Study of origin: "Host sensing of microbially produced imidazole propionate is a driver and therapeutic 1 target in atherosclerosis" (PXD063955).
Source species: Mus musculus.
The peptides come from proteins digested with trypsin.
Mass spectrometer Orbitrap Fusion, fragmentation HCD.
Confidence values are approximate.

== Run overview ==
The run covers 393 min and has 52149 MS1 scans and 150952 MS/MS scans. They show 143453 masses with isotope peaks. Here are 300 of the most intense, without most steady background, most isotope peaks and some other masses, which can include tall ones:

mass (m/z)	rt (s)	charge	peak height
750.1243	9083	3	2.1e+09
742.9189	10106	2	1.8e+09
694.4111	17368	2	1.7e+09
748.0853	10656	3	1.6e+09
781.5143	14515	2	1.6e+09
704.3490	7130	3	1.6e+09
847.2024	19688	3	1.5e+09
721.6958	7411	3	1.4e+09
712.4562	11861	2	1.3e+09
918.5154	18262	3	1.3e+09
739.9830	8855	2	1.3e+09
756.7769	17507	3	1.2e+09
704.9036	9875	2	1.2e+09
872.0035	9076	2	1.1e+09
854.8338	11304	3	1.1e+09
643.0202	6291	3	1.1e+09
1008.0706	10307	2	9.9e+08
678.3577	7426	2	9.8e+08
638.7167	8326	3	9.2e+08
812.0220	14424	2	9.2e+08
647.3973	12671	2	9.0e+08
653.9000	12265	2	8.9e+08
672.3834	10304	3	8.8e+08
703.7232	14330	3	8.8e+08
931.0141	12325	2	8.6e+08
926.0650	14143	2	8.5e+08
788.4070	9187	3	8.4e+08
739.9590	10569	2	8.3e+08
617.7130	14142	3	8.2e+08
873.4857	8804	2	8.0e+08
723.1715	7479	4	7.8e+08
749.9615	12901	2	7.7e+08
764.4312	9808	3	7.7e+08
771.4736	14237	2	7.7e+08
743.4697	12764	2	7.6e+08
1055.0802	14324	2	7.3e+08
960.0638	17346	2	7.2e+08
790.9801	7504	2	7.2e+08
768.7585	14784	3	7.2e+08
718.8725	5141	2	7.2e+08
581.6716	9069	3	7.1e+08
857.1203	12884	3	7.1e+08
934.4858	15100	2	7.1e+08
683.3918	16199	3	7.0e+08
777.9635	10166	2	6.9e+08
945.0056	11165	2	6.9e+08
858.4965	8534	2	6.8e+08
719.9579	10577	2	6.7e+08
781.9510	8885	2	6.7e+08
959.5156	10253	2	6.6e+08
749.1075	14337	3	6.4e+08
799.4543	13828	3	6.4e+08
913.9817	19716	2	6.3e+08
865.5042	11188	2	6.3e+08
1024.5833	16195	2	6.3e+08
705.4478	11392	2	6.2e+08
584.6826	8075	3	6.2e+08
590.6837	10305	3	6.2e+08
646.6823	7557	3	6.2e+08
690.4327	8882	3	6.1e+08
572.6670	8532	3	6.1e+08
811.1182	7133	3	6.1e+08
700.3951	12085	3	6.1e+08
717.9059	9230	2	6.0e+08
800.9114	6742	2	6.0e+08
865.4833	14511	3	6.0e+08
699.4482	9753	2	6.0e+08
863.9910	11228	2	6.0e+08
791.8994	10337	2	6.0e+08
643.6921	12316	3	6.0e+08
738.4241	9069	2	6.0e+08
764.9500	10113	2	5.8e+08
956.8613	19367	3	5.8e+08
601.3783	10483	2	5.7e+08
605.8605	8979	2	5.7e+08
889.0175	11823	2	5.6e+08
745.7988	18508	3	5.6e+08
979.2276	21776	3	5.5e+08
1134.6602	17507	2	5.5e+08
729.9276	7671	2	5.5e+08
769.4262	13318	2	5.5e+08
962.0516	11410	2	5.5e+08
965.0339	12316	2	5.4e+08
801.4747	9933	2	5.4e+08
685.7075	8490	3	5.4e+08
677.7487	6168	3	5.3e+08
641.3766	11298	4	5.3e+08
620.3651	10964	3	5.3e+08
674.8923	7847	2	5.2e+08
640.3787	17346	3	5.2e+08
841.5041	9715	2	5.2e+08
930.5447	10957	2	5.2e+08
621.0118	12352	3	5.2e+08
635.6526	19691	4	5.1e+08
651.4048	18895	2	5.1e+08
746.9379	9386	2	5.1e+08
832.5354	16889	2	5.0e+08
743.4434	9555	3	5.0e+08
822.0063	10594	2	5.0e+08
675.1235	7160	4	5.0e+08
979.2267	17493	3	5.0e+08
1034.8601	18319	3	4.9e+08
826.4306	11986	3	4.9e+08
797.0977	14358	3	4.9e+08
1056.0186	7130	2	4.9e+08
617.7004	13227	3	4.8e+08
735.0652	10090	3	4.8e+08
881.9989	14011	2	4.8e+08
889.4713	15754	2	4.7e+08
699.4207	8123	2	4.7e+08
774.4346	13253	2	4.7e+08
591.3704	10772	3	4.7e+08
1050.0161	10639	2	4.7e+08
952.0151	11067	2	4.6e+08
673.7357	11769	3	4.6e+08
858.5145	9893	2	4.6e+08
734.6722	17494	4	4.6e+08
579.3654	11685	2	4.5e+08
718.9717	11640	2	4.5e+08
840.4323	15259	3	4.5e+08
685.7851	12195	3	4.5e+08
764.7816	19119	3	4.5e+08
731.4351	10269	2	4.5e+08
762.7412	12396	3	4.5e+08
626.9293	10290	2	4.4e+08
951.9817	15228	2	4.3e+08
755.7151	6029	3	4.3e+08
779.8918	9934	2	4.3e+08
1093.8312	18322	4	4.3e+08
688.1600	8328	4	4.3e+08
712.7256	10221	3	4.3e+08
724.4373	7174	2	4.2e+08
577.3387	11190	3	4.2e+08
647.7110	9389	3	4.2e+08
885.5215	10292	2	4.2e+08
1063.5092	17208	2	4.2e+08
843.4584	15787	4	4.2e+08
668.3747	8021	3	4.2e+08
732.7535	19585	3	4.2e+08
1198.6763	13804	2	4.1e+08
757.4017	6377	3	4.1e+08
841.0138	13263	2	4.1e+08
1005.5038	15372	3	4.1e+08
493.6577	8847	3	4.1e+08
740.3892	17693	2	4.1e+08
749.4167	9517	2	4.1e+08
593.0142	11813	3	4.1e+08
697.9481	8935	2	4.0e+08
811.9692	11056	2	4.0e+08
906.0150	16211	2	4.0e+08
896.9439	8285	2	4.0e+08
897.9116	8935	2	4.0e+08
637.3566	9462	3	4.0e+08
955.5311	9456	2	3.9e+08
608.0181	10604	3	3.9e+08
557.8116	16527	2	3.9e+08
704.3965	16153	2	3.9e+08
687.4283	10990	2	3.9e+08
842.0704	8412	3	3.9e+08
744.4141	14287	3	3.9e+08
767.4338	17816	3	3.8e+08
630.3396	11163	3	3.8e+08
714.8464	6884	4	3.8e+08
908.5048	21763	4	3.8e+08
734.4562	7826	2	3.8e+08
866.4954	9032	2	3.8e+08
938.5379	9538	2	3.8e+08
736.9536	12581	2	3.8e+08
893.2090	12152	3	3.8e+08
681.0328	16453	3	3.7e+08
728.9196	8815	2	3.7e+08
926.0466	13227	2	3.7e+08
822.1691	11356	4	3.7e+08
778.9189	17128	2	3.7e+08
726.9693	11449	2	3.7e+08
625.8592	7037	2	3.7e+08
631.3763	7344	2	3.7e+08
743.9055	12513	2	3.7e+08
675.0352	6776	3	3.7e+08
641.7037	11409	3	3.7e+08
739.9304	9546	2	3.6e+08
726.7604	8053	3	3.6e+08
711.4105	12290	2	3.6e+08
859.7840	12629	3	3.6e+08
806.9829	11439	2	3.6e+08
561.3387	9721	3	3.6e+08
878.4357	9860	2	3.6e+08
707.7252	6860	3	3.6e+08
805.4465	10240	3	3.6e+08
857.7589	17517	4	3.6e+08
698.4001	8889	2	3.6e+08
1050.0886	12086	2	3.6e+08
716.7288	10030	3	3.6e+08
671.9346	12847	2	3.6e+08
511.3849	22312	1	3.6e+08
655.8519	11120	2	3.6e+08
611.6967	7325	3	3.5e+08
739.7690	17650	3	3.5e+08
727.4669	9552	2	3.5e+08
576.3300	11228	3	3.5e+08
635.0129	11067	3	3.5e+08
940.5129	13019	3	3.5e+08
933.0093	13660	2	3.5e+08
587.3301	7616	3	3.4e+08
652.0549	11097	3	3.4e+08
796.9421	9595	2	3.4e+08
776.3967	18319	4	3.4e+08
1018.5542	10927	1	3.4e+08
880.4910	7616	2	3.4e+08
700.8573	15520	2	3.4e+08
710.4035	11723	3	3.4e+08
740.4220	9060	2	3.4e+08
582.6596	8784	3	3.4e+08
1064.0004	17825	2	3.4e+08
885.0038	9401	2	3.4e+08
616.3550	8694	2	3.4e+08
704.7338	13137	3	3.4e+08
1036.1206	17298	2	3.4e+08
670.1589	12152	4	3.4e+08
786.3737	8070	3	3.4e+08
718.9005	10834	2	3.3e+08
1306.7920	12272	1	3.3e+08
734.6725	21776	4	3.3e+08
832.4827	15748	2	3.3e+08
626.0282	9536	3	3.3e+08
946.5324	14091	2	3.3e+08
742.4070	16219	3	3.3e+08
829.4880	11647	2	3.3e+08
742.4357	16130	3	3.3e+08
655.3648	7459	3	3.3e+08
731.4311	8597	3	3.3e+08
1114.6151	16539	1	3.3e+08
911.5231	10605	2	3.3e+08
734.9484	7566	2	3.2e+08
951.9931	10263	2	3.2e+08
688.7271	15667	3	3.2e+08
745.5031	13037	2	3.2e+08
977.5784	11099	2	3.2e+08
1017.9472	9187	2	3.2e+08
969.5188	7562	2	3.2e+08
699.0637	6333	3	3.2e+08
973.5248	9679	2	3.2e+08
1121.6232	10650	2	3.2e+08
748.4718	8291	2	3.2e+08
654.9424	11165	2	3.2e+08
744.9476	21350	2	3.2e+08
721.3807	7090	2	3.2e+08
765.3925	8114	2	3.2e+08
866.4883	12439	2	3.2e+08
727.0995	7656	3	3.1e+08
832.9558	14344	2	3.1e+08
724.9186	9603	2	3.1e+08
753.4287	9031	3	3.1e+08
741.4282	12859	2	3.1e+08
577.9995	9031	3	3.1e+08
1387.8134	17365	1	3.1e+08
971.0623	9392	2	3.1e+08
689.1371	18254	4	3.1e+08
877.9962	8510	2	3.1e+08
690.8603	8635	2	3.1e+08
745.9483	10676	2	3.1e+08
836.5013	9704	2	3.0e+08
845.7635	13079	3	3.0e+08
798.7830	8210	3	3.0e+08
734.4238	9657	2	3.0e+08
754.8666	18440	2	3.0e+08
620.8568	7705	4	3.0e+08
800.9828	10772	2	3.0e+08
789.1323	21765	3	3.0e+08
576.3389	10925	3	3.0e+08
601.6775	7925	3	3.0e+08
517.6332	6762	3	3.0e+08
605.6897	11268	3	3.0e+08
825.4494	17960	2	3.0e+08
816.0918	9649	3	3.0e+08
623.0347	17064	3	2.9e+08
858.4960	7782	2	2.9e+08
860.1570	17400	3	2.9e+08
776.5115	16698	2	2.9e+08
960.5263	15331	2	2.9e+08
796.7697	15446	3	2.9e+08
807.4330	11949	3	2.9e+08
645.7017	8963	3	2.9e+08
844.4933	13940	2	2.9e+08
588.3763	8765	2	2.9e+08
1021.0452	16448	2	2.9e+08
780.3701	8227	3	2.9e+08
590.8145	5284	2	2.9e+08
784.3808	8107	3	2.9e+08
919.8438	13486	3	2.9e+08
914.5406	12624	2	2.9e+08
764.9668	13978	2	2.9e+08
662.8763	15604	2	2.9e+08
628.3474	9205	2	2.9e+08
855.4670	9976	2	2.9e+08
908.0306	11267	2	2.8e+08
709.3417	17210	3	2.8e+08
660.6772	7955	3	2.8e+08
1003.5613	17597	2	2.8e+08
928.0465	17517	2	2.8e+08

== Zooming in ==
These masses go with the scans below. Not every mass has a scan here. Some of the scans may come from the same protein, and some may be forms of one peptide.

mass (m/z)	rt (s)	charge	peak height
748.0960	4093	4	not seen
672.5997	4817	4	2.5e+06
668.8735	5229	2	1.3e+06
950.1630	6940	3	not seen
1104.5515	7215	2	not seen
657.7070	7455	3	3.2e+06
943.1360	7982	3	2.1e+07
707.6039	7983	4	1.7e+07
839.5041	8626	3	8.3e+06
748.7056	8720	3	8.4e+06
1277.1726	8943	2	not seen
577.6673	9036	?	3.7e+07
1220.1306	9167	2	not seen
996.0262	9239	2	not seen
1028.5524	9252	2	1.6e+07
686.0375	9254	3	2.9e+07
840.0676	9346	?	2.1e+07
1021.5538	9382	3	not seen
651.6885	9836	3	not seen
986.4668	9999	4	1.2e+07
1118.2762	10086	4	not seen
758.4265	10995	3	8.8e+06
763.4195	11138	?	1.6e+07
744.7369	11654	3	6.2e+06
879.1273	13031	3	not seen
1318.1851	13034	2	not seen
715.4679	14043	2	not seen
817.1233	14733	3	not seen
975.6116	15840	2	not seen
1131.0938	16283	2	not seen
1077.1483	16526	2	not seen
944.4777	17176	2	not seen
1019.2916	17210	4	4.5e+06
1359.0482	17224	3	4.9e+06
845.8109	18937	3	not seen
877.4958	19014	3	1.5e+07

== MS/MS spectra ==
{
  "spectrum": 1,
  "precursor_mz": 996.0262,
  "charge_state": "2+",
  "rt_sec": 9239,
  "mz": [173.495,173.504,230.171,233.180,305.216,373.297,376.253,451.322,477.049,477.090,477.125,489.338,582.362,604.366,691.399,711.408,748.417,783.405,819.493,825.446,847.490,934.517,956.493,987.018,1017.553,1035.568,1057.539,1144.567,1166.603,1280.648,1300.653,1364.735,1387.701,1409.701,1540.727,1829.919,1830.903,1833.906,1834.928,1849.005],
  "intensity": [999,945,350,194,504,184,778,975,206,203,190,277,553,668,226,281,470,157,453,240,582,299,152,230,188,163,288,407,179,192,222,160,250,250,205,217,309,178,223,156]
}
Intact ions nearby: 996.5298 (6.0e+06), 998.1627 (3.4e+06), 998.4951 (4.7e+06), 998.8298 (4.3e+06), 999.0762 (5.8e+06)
Peak labels: y_1 (451.322), b_1 (376.253), b_3 (604.366), b_6 (847.490), y_2 (582.362), tag ion (305.216), b_5 (748.417), a_6 (819.493), y_7 (1144.567), b_7 (934.517), y_6 (1057.539), y_3 (711.408), b_2 (489.338), b_11 (1409.701), y_10 (1387.701), y_4 (825.446), p-H2O²⁺ (987.018), b_4 (691.399), y_9 (1300.653), b_12 (1540.727), b_10 (1280.648), b_8-H2O (1017.553), b_9 (1166.603), b_8 (1035.568), y_5 (956.493)
Peptide call: [+304.2071]-ALDSGVSTMNEMK[+304.2071]
Certainty: confident, 99%

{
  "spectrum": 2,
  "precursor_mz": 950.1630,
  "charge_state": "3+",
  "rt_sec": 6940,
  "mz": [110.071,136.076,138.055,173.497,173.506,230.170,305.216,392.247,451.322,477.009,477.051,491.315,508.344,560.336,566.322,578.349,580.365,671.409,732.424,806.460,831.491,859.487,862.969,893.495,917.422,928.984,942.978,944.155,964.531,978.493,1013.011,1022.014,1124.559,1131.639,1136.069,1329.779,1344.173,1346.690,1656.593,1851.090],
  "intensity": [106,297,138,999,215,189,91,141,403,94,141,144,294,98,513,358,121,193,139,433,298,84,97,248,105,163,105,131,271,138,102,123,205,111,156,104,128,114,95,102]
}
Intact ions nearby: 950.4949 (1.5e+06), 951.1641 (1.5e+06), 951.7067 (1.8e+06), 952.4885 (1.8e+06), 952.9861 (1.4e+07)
Peak labels: y_4 (806.460), y_1 (451.322), b_3 (578.349), b_6 (831.491), y_6 (964.531), y_5 (893.495), y_7 (1124.559), y_18²⁺ (1136.069), b_2 (491.315), b_1 (392.247), b_5 (732.424), b_16²⁺ (978.493), p-H2O³⁺ (944.155), b_17²⁺ (1022.014), y_2 (580.365), b_9 (1131.639), imm(H) (110.071), b_15²⁺ (942.978), b_11 (1329.779), b_17-H2O²⁺ (1013.011), b_3-H2O (560.336), b_14²⁺ (862.969), tag ion (305.216)
Peptide call: [+304.2071]-SVSPGVTQAVVEEHC[+57.0215]ASPEEK[+304.2071]
Certainty: confident, 99%

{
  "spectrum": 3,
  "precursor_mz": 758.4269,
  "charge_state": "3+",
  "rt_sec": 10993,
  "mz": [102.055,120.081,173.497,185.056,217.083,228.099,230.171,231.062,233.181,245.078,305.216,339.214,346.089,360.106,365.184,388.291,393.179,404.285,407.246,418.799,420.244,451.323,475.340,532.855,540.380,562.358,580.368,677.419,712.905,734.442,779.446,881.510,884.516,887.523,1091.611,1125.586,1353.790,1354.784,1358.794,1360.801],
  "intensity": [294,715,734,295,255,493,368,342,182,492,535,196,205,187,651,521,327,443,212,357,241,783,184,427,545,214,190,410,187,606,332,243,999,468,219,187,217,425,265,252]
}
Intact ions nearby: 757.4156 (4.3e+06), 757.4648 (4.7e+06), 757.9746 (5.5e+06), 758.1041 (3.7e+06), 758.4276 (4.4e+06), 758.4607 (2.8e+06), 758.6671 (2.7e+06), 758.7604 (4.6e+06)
Peak labels: y_10²⁺ (884.516), y_1 (451.323), imm(F) (120.081), a_4 (365.184), y_4 (734.442), tag ion (305.216), b_3-H2O (228.099), internal PIK[+304.2071]ED (887.523), y_3 (677.419), y_8²⁺ (779.446), b_4 (393.179), imm(E) (102.055), y_5 (881.510), y_2-H2O (562.358), y_3²⁺ (339.214), y_2 (580.368), y_7 (1125.586)
Peptide call: STGFIPIK[+304.2071]EDFGPEK[+304.2071]
Certainty: confident, 99%

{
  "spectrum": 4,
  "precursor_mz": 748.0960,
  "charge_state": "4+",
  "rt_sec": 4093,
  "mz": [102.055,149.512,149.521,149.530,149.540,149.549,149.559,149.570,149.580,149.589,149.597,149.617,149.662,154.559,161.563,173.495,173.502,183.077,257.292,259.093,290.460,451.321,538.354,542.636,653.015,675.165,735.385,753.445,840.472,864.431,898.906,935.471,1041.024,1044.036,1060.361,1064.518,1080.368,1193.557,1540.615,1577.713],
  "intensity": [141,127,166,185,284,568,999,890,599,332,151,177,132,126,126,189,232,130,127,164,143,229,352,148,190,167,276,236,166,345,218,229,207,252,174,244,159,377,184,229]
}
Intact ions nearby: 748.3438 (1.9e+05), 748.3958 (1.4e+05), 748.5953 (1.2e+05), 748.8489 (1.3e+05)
Peak labels: b_8 (1193.557), y_2 (538.354), b_5 (864.431), b_4 (735.385), b_7 (1064.518), y_5 (753.445), b_6 (935.471), y_1 (451.321), y_15²⁺ (898.906), y_6 (840.472), imm(E) (102.055)
Peptide call: [+304.2071]-AETEEAEEPEEDGEDNASGSASK[+304.2071]
Certainty: fairly confident, 90%

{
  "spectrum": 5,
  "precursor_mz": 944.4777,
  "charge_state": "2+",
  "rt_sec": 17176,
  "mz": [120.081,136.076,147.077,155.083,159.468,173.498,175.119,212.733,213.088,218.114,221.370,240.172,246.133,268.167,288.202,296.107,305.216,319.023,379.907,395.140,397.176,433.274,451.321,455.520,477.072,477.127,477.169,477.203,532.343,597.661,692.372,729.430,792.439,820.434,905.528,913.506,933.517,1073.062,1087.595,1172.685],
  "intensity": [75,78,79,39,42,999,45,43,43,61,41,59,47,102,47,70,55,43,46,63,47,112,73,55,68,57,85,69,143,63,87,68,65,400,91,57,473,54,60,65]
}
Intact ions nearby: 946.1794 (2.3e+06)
Peak labels: b_5 (933.517), b_4 (820.434), b_2 (532.343), b_1 (433.274), internal LPG (268.167), a_5 (905.528), b_3 (692.372), y_1 (147.077), imm(Y) (136.076), imm(F) (120.081), a_4 (792.439), internal C[+57.0215]YA (395.140), y_2 (218.114), b_7 (1087.595), tag ion (305.216)
Peptide call: [+304.2071]-QVC[+57.0215]QLPGLFC[+57.0215]YAQ
Certainty: confident, 99%

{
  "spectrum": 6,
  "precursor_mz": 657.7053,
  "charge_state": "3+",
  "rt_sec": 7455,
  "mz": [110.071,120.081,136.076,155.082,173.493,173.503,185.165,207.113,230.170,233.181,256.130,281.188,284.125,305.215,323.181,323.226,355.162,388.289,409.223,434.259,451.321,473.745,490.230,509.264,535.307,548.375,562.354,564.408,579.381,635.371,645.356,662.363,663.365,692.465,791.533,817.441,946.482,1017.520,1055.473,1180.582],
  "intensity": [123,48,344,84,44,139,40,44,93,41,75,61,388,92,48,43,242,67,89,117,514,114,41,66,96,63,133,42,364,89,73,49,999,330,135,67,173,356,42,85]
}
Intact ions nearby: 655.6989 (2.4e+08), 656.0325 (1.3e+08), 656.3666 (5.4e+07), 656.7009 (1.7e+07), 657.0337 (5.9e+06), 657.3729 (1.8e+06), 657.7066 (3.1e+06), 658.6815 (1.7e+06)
Peak labels: b_3 (663.365), y_1 (451.321), internal PGE (284.125), y_2 (579.381), b_7 (1017.520), imm(Y) (136.076), y_3 (692.465), internal PGEA (355.162), b_6 (946.482), y_4 (791.533), y_2-NH3 (562.354), b_1 (434.259), b_2 (535.307), tag ion (305.215), a_3 (635.371), b_8 (1180.582), internal PG (155.082), b_3-H2O (645.356), b_5 (817.441)
Peptide call: [+304.2071]-ETQPGEAYVIQK[+304.2071]
Certainty: confident, 99%

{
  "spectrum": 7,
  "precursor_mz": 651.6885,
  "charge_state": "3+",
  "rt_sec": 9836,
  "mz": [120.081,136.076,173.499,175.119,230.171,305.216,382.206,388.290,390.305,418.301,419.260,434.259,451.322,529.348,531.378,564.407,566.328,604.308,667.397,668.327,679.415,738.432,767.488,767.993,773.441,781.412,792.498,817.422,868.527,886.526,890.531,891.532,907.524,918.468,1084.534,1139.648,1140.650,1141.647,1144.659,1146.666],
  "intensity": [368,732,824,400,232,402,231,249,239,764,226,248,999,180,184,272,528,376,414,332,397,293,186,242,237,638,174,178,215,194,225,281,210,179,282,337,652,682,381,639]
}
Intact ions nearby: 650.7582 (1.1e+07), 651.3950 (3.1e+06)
Peak labels: y_1 (451.322), imm(Y) (136.076), b_4 (781.412), y_3 (667.397), tag ion (305.216), b_3 (668.327), y_4 (738.432), b_7-H2O (1084.534), b_1 (434.259)
Peptide call: [+304.2071]-EM[+15.9949]SLYASLASEK[+304.2071]
Certainty: confident, 99%

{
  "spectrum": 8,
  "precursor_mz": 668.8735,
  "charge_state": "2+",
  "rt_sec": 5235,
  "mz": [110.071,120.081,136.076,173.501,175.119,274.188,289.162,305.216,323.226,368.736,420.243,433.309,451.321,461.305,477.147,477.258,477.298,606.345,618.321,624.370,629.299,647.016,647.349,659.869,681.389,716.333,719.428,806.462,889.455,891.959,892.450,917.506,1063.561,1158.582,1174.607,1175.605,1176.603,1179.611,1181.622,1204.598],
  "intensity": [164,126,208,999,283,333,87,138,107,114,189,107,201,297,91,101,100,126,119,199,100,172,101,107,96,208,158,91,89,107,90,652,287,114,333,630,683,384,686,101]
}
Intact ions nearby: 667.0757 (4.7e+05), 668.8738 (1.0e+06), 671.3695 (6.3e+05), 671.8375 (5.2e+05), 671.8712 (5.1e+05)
Peak labels: y_8 (917.506), y_2 (274.188), b_7 (1063.561), y_1 (175.119), b_1 (420.243), b_4 (719.428), tag ion (305.216), b_3 (606.345), y_5 (618.321), p-H2O²⁺ (659.869), b_5 (806.462)
Peptide call: [+304.2071]-DVSLSQEVR
Certainty: confident, 99%

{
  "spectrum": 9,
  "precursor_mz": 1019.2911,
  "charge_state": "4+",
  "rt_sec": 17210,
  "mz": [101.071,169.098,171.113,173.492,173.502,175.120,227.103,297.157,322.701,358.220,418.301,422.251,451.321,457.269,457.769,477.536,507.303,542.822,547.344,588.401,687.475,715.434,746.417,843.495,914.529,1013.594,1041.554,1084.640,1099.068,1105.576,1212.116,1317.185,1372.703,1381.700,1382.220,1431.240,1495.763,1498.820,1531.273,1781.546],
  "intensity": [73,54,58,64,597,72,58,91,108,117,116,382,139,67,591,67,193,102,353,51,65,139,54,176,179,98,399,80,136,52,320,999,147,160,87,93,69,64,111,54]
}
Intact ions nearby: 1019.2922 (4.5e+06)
Peak labels: y_22²⁺ (1317.185), y_17²⁺ (1041.554), b_2 (547.344), y_20²⁺ (1212.116), b_6 (914.529), b_5 (843.495), y_23²⁺ (1381.700), y_23-H2O²⁺ (1372.703), b_4 (715.434), y_18²⁺ (1099.068), b_1 (418.301), y_26²⁺ (1531.273), b_7 (1013.594), y_24²⁺ (1431.240), internal PAQ (297.157), b_8 (1084.640), imm(Q) (101.071), y_1 (175.120), y_25²⁺ (1495.763), y_13 (1498.820), internal EP (227.103), internal AV (171.113), internal PA (169.098), y_6 (746.417)
Peptide call: [+304.2071]-IEPAQAVAEVEPLPEDYYTRPVNLTEVTTLQQR
Certainty: confident, 99%

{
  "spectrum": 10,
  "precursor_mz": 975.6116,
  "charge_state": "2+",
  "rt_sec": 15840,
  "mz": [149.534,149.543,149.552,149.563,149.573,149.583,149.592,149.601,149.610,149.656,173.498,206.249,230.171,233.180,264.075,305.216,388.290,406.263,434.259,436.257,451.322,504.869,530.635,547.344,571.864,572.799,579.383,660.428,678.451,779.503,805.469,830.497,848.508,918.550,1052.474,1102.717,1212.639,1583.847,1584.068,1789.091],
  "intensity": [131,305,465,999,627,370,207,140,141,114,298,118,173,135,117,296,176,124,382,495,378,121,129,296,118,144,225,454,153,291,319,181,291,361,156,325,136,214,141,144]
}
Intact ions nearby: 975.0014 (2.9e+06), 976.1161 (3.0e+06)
Peak labels: b_3 (660.428), b_1 (434.259), y_1 (451.322), y_7 (1102.717), tag ion (305.216), b_2 (547.344), b_5 (848.508), y_4 (779.503), y_2 (579.383), b_5-H2O (830.497), y_3 (678.451), a_1 (406.263)
Peptide call: [+304.2071]-EILSTPLLTVQK[+304.2071]
Certainty: confident, 99%

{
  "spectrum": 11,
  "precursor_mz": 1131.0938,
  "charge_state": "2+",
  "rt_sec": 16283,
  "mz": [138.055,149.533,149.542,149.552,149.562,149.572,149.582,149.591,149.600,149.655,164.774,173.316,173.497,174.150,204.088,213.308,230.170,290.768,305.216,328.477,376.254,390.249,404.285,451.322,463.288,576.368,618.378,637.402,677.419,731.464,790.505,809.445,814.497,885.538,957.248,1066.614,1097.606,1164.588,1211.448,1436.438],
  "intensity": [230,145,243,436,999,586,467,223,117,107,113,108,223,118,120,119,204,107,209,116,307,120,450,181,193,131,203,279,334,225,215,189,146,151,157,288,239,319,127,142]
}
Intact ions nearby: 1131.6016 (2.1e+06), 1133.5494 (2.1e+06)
Peak labels: b_4 (677.419), y_7 (1164.588), b_1 (376.254), y_2 (637.402), b_7 (1097.606), b_5 (790.505), tag ion (305.216), b_2 (463.288), y_4 (809.445), y_1 (451.322), b_3 (576.368)
Peptide call: [+304.2071]-ASLTLFC[+57.0215]PEEGDWK[+304.2071]
Certainty: confident, 99%

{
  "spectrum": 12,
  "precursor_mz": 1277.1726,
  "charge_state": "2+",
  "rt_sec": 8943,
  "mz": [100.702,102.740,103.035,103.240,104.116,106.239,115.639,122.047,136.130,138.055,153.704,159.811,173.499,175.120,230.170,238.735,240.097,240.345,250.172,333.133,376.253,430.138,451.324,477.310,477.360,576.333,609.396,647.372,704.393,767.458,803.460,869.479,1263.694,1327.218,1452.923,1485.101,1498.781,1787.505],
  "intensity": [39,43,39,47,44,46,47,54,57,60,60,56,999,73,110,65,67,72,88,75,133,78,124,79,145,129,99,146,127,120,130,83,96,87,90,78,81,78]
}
Peak labels: b_4 (647.372), b_1 (376.253), b_6 (803.460), b_3 (576.333), b_5 (704.393), y_1 (451.324), y_5 (767.458), y_3 (609.396), y_9 (1263.694)
Peptide call: [+304.2071]-AAEAGVTEEQYGYLGTSAK[+304.2071]
Certainty: confident, 99%

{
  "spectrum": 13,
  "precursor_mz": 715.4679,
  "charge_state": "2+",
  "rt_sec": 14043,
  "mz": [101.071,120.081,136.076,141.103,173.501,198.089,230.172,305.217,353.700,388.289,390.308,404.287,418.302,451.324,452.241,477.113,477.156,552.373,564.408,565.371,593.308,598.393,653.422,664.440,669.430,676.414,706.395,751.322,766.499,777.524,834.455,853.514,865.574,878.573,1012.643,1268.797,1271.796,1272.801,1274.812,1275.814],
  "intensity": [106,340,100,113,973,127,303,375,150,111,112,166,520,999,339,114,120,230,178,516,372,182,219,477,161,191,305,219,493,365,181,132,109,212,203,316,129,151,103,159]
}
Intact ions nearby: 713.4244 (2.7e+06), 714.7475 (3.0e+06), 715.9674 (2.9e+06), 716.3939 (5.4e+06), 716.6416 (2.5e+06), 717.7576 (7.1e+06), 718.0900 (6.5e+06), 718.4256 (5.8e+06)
Peak labels: y_1 (451.324), b_1 (418.302), b_2 (565.371), y_4 (766.499), b_3 (664.440), tag ion (305.217), b_4 (777.524), imm(F) (120.081), y_2 (552.373), y_3 (653.422), b_5 (878.573), y_6 (1012.643), a_1 (390.308), y_5 (865.574)
Peptide call: [+304.2071]-LFVLTTK[+304.2071]
Certainty: confident, 99%

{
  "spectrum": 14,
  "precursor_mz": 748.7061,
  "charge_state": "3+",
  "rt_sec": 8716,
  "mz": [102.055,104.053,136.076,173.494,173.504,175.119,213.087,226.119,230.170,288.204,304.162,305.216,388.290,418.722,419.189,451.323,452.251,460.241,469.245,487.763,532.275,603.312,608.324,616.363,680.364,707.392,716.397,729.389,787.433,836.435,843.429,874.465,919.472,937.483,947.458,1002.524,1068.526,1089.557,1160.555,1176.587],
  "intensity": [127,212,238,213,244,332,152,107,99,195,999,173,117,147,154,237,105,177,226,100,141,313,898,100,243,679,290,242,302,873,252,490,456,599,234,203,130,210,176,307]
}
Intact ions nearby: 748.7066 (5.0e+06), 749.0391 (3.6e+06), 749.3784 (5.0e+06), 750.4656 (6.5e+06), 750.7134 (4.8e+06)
Peak labels: y_2 (304.162), b_3 (608.324), b_5 (836.435), b_4 (707.392), b_6 (937.483), y_8 (874.465), b_6-H2O (919.472), y_1 (175.119), y_5 (603.312), y_11 (1176.587), y_7 (787.433), y_6 (716.397), imm(M) (104.053), y_10 (1089.557), y_9 (1002.524), tag ion (305.216), y_3 (419.189), y_4 (532.275), b_7 (1068.526), imm(E) (102.055)
Peptide call: [+304.2071]-TSDVETMSSQSALALDER
Certainty: confident, 99%

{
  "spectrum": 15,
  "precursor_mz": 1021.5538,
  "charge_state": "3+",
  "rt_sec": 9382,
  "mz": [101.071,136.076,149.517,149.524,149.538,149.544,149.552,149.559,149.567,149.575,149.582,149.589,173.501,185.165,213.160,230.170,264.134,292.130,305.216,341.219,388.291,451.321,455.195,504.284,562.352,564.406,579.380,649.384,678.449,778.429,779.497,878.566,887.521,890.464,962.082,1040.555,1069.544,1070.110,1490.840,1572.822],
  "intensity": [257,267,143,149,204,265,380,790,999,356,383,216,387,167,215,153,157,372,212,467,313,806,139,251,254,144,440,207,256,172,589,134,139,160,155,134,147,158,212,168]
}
Peak labels: y_1 (451.321), y_4 (779.497), b_3 (341.219), y_2 (579.380), imm(Y) (136.076), imm(Q) (101.071), y_3 (678.449), y_2-NH3 (562.352), b_4 (504.284), b_2 (213.160), y_11 (1490.840), tag ion (305.216), internal SEK[+304.2071] (649.384), internal ESEK[+304.2071] (778.429), b_10 (1572.822), a_2 (185.165), y_14²⁺ (1070.110), y_12²⁺ (962.082), internal QYY (455.195), y_5 (878.566)
Peptide call: VLQYYQESEK[+304.2071]PEELGSVTVQK[+304.2071]
Certainty: confident, 99%

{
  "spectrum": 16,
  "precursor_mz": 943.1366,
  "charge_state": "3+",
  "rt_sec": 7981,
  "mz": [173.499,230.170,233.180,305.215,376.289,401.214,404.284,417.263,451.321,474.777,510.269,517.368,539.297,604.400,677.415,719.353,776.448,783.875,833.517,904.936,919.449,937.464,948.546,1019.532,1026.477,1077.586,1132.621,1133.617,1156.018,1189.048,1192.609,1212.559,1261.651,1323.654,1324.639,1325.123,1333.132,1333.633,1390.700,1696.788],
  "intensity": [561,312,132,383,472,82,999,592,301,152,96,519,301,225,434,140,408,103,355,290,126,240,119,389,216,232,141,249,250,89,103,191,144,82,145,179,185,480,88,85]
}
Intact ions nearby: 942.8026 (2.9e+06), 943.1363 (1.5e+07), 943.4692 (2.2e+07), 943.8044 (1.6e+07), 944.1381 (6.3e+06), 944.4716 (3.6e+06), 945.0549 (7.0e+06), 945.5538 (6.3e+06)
Peak labels: b_1 (404.284), y_4²⁺ (417.263), b_2 (517.368), a_1 (376.289), y_3 (677.415), b_5 (776.448), b_7 (1019.532), tag ion (305.215), y_4 (833.517), y_6²⁺ (539.297), y_1 (451.321), y_12²⁺ (904.936), y_17²⁺ (1156.018), p-NH3³⁺ (937.464), y_6 (1077.586), b_3 (604.400), y_14²⁺ (1026.477), y_18²⁺ (1212.559), y_5²⁺ (474.777), b_9 (1261.651), b_8 (1132.621), y_9²⁺ (719.353), y_5 (948.546), y_10²⁺ (783.875), y_7 (1192.609), b_18²⁺ (1189.048), b_10 (1390.700), y_8 (1323.654)
Peptide call: [+304.2071]-VISGDQDLEENMDEDRPEK[+304.2071]
Certainty: confident, 99%

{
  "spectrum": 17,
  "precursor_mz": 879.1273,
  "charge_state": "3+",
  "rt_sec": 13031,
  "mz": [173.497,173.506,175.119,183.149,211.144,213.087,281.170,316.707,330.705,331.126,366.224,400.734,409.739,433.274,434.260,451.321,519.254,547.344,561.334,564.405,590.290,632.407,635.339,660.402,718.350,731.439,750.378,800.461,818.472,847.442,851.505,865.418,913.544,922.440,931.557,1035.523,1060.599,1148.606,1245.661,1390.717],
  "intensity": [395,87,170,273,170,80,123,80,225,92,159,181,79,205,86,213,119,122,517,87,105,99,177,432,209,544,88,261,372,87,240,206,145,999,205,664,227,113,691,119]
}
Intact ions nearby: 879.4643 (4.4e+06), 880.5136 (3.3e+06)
Peak labels: y_8 (922.440), y_11 (1245.661), y_9 (1035.523), b_4 (731.439), b_2 (561.334), b_3 (660.402), b_5 (818.472), internal PI-CO (183.149), b_5-H2O (800.461), b_7 (1060.599), y_6 (718.350), y_7 (865.418), b_1 (433.274), b_6 (931.557), y_1 (175.119), internal PI (211.144), b_6-H2O (913.544), y_4 (519.254), b_10 (1390.717), y_10 (1148.606), y_5 (590.290), a_3 (632.407), internal TND (331.126), internal DP (213.087)
Peptide call: [+304.2071]-QQVASLETNDPILGFQATNER
Certainty: confident, 99%

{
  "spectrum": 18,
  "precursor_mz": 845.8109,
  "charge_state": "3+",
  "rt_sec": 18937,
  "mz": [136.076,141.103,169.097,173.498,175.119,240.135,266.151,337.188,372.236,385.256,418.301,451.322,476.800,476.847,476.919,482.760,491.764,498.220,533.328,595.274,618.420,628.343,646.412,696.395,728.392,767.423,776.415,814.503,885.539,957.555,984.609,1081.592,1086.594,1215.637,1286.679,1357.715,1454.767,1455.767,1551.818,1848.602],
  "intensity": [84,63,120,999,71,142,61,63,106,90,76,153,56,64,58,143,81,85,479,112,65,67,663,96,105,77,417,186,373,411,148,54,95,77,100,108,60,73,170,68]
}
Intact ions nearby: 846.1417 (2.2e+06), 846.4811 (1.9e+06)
Peak labels: b_3 (646.412), b_2 (533.328), y_14²⁺ (776.415), y_8 (957.555), b_6 (885.539), b_5 (814.503), y_14 (1551.818), b_7 (984.609), internal PAA (240.135), internal PA (169.097), internal PPAAEE (595.274), y_12 (1357.715), y_11 (1286.679), y_9 (1086.594), y_3 (385.256), internal PAAEE (498.220), y_10 (1215.637), b_1 (418.301), y_13 isotope (1455.767), y_1 (175.119), a_3 (618.420), internal PPAA (337.188), internal PA-CO (141.103), internal PPA (266.151), y_13 (1454.767)
Peptide call: [+304.2071]-LDIPAAVPPAAEEPSFLQPLR
Certainty: confident, 99%

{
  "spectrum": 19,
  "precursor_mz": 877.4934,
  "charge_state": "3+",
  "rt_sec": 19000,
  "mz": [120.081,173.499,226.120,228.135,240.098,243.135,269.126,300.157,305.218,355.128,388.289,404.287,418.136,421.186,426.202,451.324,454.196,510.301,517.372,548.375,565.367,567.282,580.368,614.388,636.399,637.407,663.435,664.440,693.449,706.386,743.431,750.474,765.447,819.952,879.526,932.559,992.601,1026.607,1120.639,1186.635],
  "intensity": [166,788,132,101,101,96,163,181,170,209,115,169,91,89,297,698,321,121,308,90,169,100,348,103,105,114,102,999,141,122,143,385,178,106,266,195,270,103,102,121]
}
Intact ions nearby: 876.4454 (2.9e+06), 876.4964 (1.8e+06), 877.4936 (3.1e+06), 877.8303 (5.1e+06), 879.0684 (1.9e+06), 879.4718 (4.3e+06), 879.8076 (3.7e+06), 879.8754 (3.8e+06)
Peak labels: b_3 (664.440), y_1 (451.324), y_4 (750.474), y_2 (580.368), b_2 (517.372), y_6 (992.601), y_5 (879.526), b_6 (932.559), internal LEG (300.157), tag ion (305.218), b_1 (404.287), imm(F) (120.081), internal PGN (269.126), y_3 (693.449), b_8 (1120.639), internal NI (228.135), internal LE (243.135)
Peptide call: [+304.2071]-VLFPGNSTQYNILEGLEK[+304.2071]
Certainty: confident, 99%

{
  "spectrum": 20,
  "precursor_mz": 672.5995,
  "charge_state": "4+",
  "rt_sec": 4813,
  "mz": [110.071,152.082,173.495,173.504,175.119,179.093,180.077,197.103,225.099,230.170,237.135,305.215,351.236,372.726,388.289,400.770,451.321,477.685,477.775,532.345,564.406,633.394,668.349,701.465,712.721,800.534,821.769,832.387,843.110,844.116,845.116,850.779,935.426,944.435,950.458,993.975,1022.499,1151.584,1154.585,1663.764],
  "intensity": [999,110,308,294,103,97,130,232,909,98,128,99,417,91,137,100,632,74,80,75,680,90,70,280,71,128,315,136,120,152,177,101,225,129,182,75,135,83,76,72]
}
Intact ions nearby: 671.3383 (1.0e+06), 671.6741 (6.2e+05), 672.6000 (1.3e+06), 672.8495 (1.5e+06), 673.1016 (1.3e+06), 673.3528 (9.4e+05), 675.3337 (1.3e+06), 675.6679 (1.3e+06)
Peak labels: imm(H) (110.071), b_2 (225.099), y_2 (564.406), y_1 (451.321), y_3²⁺ (351.236), y_17³⁺ (821.769), y_3 (701.465), a_2 (197.103), b_15-H2O²⁺ (935.426), b_15²⁺ (944.435), internal VH (237.135), y_4 (800.534), y_18³⁺ (850.779), y_4²⁺ (400.770), tag ion (305.215), internal K[+304.2071]AE (633.394), b_16²⁺ (993.975), y_14³⁺ (712.721), p-NH3⁴⁺ (668.349)
Peptide call: HSPTEDDESAK[+304.2071]AEADVHLK[+304.2071]
Certainty: fairly confident, 90%

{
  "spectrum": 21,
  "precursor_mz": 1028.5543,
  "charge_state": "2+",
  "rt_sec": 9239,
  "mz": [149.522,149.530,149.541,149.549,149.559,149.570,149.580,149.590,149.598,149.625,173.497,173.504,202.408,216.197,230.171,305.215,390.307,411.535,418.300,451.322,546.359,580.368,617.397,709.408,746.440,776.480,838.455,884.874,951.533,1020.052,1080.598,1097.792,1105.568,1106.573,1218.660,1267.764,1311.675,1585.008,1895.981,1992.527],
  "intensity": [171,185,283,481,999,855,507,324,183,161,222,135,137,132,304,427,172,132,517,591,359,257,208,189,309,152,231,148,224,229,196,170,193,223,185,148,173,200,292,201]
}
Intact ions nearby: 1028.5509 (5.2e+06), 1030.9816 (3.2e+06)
Peak labels: y_1 (451.322), b_1 (418.300), tag ion (305.215), b_2 (546.359), b_4 (746.440), y_2 (580.368), y_4 (838.455), y_5 (951.533), b_7 isotope (1106.573), b_3 (617.397), b_7 (1105.568), y_3 (709.408), b_8 (1218.660), a_1 (390.307)
Peptide call: [+304.2071]-LQAETEELEEEK[+304.2071]
Certainty: confident, 99%

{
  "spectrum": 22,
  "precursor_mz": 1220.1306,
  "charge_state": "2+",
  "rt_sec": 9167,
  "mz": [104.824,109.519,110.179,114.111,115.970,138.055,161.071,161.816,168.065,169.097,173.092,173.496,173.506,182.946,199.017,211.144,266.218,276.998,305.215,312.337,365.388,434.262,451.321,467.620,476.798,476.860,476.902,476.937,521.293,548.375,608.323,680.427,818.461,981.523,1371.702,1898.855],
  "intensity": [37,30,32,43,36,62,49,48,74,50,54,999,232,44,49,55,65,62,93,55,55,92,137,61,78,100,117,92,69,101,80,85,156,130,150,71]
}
Peak labels: b_5 (818.461), y_11 (1371.702), y_1 (451.321), b_6 (981.523), tag ion (305.215), b_1 (434.262), y_4 (680.427), b_3 (608.323), b_2 (521.293)
Peptide call: [+304.2071]-ESSPLYSPGFSDSTSAAK[+304.2071]
Certainty: fairly confident, 90%

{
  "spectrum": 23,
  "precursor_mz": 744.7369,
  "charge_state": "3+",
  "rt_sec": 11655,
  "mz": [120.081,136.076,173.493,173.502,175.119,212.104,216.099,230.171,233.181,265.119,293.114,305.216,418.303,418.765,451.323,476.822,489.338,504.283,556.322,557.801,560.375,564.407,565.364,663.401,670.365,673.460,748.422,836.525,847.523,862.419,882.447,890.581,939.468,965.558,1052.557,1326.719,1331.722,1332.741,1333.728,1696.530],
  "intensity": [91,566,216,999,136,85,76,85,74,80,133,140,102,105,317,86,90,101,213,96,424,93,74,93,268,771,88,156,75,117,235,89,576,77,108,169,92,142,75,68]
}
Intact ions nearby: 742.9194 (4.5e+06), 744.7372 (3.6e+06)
Peak labels: b_4 (673.460), y_9 (939.468), imm(Y) (136.076), b_3 (560.375), y_6 (670.365), y_8 (882.447), y_5 (556.322), b_5 (836.525), tag ion (305.216), y_1 (175.119), internal YE (293.114), y_10 (1052.557), b_2 (489.338), internal NP (212.104), internal YE-CO (265.119), b_6 (965.558), internal SQ (216.099), b_10-NH3 (1333.728)
Peptide call: [+304.2071]-ALAIYESQLGPDNPNVAR
Certainty: confident, 98%

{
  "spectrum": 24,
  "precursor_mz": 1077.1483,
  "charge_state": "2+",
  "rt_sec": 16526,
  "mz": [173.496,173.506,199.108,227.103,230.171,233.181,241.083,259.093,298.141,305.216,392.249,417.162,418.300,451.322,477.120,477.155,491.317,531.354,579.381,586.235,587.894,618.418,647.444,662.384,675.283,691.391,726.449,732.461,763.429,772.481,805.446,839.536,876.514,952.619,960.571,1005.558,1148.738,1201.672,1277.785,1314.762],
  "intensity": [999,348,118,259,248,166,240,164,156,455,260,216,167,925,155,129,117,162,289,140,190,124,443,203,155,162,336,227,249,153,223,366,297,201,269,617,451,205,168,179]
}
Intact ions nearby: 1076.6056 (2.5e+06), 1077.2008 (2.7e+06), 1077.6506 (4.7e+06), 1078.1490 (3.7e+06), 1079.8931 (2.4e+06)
Peak labels: y_1 (451.322), b_7 (1005.558), tag ion (305.216), y_7 (1148.738), y_4 (839.536), y_3 (726.449), b_6 (876.514), y_2 (579.381), b_1 (392.249), internal EP (227.103), b_5 (763.429), b_9 (1201.672), b_4 (662.384), y_5 (952.619), b_10 (1314.762), y_8 (1277.785), internal EP-CO (199.108), b_2 (491.317)
Peptide call: [+304.2071]-SVGNTIEPVILFQK[+304.2071]
Certainty: confident, 99%

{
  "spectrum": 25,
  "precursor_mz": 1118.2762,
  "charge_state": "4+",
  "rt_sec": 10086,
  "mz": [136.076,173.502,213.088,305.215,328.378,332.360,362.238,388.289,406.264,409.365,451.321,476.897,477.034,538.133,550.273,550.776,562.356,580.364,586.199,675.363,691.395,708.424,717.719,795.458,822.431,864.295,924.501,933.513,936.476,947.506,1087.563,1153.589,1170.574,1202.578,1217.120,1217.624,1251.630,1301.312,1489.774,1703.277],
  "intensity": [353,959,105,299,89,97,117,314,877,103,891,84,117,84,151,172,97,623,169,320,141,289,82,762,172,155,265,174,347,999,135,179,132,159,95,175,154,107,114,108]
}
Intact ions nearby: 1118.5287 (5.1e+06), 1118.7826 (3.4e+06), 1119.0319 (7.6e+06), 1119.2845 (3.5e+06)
Peak labels: b_11²⁺ (947.506), y_1 (451.321), b_1 (406.264), y_4 (795.458), y_2 (580.364), imm(Y) (136.076), b_6 (936.476), b_4 (675.363), tag ion (305.215), y_3 (708.424), y_5 (924.501), b_17²⁺ isotope (1217.624), b_5 (822.431), internal PDEED (586.199), y_7 (1202.578), b_18-H2O²⁺ (1251.630), y_3-NH3 (691.395), y_6 (1087.563), b_8 (1170.574), internal PD (213.088), y_2-H2O (562.356), b_17²⁺ (1217.120)
Peptide call: [+304.2071]-TPGDFNYAYQK[+304.2071]PENAAGSPDEEDYDYESQEK[+304.2071]
Certainty: fairly confident, 90%

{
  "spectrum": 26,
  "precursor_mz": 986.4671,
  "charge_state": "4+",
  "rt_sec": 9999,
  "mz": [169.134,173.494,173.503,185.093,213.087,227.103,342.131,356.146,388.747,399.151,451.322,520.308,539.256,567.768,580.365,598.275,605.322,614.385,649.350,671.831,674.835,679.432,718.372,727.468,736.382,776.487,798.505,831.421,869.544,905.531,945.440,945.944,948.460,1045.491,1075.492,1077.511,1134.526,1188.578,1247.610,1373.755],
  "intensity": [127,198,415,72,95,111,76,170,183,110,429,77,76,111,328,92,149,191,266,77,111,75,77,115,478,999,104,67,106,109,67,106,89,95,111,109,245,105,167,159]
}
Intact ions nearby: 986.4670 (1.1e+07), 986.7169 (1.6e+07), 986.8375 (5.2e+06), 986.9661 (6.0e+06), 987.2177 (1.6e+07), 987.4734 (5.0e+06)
Peak labels: y_4 (776.487), b_5 (736.382), y_1 (451.322), y_2 (580.365), b_4 (649.350), b_9 (1134.526), y_4²⁺ (388.747), internal PEE (356.146), b_10 (1247.610), y_9 (1373.755), internal PE (227.103), internal PDEG (399.151), b_8 (1077.511), y_5 (905.531), internal PD (213.087), internal PEELE (598.275), b_7 (948.460), b_5-H2O (718.372), b_3 (520.308), internal PDE (342.131), y_3 (679.432), internal SP (185.093)
Peptide call: [+304.2071]-GSAESPDEGITTTEGEGEC[+57.0215]EQTPEELEPVEK[+304.2071]
Certainty: fairly confident, 90%
Likely also present: [+304.2071]-EGNPEEDITADQTNAQAAALYK[+304.2071] (3+), giving b_3 (605.322), y_2 (614.385), y_3 (727.468), y_4 (798.505), b_5 (831.421), y_5 (869.544), b_7 (1075.492), b_8 (1188.578)

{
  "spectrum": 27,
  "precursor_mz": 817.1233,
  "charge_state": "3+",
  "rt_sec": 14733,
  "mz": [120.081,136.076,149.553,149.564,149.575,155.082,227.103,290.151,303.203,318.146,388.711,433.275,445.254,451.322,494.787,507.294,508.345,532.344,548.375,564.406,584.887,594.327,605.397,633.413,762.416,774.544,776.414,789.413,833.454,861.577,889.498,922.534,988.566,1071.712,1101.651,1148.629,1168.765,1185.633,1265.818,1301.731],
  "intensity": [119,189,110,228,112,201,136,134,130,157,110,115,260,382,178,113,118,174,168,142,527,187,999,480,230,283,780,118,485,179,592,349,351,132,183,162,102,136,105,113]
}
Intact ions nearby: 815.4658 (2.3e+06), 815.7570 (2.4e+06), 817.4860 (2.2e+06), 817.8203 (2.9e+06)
Peak labels: y_3 (605.397), b_5 (776.414), b_6 (889.498), y_1 (451.322), b_7 (988.566), y_6 (922.534), internal PG (155.082), imm(Y) (136.076), b_8 (1101.651), b_3 (532.344), y_8 (1148.629), internal PGY (318.146), internal EP (227.103), y_3²⁺ (303.203), y_2 (508.345), b_2 (433.275), b_10 (1301.731)
Peptide call: [+304.2071]-GAVEDLVLAEPEPGYPGK[+304.2071]
Certainty: confident, 99%
Likely also present: [+304.2071]-MASPAAPSPAPPPISPIIK[+304.2071] (3+), giving b_2 (507.294), y_2 (564.406), b_3 (594.327), b_5 (762.416), y_4 (774.544), b_6 (833.454), y_5 (861.577), y_7 (1071.712), y_8 (1168.765), b_10 (1185.633), y_9 (1265.818)

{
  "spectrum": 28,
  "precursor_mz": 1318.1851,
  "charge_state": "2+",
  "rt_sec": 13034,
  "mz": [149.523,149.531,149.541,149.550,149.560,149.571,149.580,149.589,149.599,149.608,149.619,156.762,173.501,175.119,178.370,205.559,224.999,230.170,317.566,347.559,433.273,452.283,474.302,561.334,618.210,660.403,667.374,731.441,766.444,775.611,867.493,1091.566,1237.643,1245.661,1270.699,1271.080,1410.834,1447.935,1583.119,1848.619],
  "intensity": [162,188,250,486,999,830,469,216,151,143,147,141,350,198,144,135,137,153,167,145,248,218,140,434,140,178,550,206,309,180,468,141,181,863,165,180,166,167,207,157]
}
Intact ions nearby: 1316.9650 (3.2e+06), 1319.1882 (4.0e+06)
Same neutral mass as scan 17, in a different charge state and at about the same time. Shared peaks include that scan's b_1, b_2, b_3, b_4, y_1 and y_11.
Peak labels: y_11 (1245.661), b_2 (561.334), b_1 (433.273), b_4 (731.441), y_1 (175.119), b_3 (660.403)
Peptide call: [+304.2071]-QQVASLETNDPILGFQATNER
Certainty: fairly confident, 90%

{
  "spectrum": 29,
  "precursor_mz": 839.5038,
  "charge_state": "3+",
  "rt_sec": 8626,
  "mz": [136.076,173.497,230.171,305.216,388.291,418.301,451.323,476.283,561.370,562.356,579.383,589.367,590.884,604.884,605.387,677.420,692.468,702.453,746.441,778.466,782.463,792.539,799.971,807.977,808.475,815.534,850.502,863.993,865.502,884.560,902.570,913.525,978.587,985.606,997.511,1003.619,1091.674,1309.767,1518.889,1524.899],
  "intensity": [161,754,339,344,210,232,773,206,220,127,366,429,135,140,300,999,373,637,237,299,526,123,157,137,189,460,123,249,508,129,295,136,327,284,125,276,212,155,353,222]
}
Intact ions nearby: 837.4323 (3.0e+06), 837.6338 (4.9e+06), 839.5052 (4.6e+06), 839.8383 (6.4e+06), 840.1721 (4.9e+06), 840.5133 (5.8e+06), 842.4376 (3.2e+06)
Against scan 6, the neutral mass is about 545.40 Da heavier. Shared peaks include that scan's y_1, y_2 and y_3.
Peak labels: y_1 (451.323), y_3 (692.468), y_2 (579.383), tag ion (305.216), b_8²⁺ (746.441), b_1 (418.301), y_2-H2O (561.370), imm(Y) (136.076), b_5²⁺ (604.884), y_2-NH3 (562.356)
Peptide call: [+304.2071]-LK[+304.2071]ETQPGEAYVIQK[+304.2071]
Certainty: fairly confident, 90%

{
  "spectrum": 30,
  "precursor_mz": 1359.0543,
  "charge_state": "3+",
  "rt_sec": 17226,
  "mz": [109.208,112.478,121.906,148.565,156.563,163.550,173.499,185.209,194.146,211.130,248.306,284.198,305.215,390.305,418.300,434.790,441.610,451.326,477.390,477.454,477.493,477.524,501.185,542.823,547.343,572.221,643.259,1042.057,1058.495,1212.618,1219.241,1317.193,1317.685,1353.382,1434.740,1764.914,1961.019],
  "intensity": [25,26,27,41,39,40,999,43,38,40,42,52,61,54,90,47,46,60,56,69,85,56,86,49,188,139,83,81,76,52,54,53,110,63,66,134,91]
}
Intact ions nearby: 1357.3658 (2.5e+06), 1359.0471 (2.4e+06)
Peak labels: b_2 (547.343), y_31²⁺ (1764.914), y_22²⁺ (1317.685), b_1 (418.300), y_17²⁺ (1042.057), p-NH3³⁺ (1353.382), tag ion (305.215), a_1 (390.305), y_20²⁺ (1212.618)
Peptide call: [+304.2071]-IEPAQAVAEVEPLPEDYYTRPVN[+0.9840]LTEVTTLQQR
Certainty: doubtful, 20%
Other possibilities: [+304.2071]-IEPAQAVAEVEPLPEDYYTRPVNLTEVTTLQ[+0.9840]QR (doubtful, 15%); [+304.2071]-IEPAQAVAEVEPLPEDYYTRPVNLTEVTTLQQ[+0.9840]R (doubtful, 15%)
The fragments leave the site open.

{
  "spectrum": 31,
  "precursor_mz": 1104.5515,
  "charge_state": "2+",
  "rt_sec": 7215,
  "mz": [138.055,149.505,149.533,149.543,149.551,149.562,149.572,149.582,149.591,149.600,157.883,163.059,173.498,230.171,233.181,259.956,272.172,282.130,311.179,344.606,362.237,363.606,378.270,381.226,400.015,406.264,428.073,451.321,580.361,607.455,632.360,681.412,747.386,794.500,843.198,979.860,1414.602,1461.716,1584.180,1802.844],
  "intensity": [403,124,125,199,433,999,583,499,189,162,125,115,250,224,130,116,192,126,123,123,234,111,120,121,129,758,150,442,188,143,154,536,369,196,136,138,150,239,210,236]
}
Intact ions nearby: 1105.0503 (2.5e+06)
Peak labels: b_1 (406.264), y_3 (681.412), y_1 (451.321), b_4 (747.386), y_10 (1461.716), y_13 (1802.844), y_4 (794.500), y_2 (580.361), b_3 (632.360), b_10 (1414.602), a_1 (378.270)
Peptide call: [+304.2071]-TPEDGGYTC[+57.0215]EITEK[+304.2071]
Certainty: confident, 99%

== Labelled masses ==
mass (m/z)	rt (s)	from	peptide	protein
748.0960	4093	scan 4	[+304.2071]-AETEEAEEPEEDGEDNASGSASK[+304.2071]	Map1b
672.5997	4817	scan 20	HSPTEDDESAK[+304.2071]AEADVHLK[+304.2071]	Map1b
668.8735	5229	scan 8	[+304.2071]-DVSLSQEVR	Mto1
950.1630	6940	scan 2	[+304.2071]-SVSPGVTQAVVEEHC[+57.0215]ASPEEK[+304.2071]	Map1b
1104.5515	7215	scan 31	[+304.2071]-TPEDGGYTC[+57.0215]EITEK[+304.2071]	Map1b
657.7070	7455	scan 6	[+304.2071]-ETQPGEAYVIQK[+304.2071]	Map1b
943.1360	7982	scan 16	[+304.2071]-VISGDQDLEENMDEDRPEK[+304.2071]	Nudcd1
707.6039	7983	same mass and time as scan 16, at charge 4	[+304.2071]-VISGDQDLEENMDEDRPEK[+304.2071]	Nudcd1
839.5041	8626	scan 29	[+304.2071]-LK[+304.2071]ETQPGEAYVIQK[+304.2071]	Map1b
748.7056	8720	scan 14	[+304.2071]-TSDVETMSSQSALALDER	Map1b
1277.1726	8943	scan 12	[+304.2071]-AAEAGVTEEQYGYLGTSAK[+304.2071]	Map1b
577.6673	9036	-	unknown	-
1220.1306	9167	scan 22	[+304.2071]-ESSPLYSPGFSDSTSAAK[+304.2071]	Map1b
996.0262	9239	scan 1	[+304.2071]-ALDSGVSTMNEMK[+304.2071]	Mtch2
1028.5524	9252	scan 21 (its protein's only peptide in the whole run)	[+304.2071]-LQAETEELEEEK[+304.2071]	Fosl2 (rests on one peptide)
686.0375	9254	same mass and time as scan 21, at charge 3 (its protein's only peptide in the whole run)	[+304.2071]-LQAETEELEEEK[+304.2071]	Fosl2 (rests on one peptide)
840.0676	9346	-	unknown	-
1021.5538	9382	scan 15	VLQYYQESEK[+304.2071]PEELGSVTVQK[+304.2071]	Mtch2
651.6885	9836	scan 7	[+304.2071]-EM[+15.9949]SLYASLASEK[+304.2071]	Map1b
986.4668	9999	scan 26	[+304.2071]-GSAESPDEGITTTEGEGEC[+57.0215]EQTPEELEPVEK[+304.2071]	Map1b
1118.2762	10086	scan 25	[+304.2071]-TPGDFNYAYQK[+304.2071]PENAAGSPDEEDYDYESQEK[+304.2071]	Map1b
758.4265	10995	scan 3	STGFIPIK[+304.2071]EDFGPEK[+304.2071]	Map1b
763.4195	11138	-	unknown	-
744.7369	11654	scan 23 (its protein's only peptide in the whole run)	[+304.2071]-ALAIYESQLGPDNPNVAR	Klc4 (rests on one peptide)
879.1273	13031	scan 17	[+304.2071]-QQVASLETNDPILGFQATNER	Nudcd1
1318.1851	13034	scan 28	[+304.2071]-QQVASLETNDPILGFQATNER	Nudcd1
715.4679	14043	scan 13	[+304.2071]-LFVLTTK[+304.2071]	Nudcd1
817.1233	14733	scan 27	[+304.2071]-GAVEDLVLAEPEPGYPGK[+304.2071]	Mto1
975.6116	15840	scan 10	[+304.2071]-EILSTPLLTVQK[+304.2071]	Mto1
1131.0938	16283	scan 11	[+304.2071]-ASLTLFC[+57.0215]PEEGDWK[+304.2071]	Map1b
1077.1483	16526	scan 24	[+304.2071]-SVGNTIEPVILFQK[+304.2071]	Map1b
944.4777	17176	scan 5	[+304.2071]-QVC[+57.0215]QLPGLFC[+57.0215]YAQ	Mtch2
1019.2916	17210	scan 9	[+304.2071]-IEPAQAVAEVEPLPEDYYTRPVNLTEVTTLQQR	Dctn4 (or a close relative)
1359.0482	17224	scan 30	[+304.2071]-IEPAQAVAEVEPLPEDYYTRPVN[+0.9840]LTEVTTLQQR (only a guess)	Dctn4 (or a close relative), if the peptide is right
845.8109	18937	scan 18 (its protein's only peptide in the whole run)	[+304.2071]-LDIPAAVPPAAEEPSFLQPLR	Rhbdf1 (rests on one peptide)
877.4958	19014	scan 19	[+304.2071]-VLFPGNSTQYNILEGLEK[+304.2071]	Map1b

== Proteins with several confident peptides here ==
- Scans 1, 5 and 15: 3 peptides of Mitochondrial carrier homolog 2 (Mtch2, Q791V5). These scans cover residues 47-59, 91-111 and 207-219 of its 303 residues.
- Scans 2, 3, 4, 6, 7, 11, 12, 14, 19, 20, 22, 24, 25, 26, 29 and 31: 16 peptides of Microtubule-associated protein 1B (Map1b, P14873). These scans cover residues 184-197, 401-414, 487-504, 864-877, 884-914, 943-984, 1049-1067, 1291-1311, 1457-1471, 1473-1490, 1754-1765, 1787-1804, 1860-1890 and 1928-1941 of its 2464 residues.
- Scans 8, 10 and 27: 3 peptides of 5-taurinomethyluridine-[tRNA] synthase subunit MTO1, mitochondrial (Mto1, Q923Z3). These scans cover residues 140-169 and 620-628 of its 669 residues.
- Scans 13, 16, 17 and 28: 3 peptides of NudC domain-containing protein 1 (Nudcd1, Q6PIP5). These scans cover residues 252-270 and 544-571 of its 582 residues.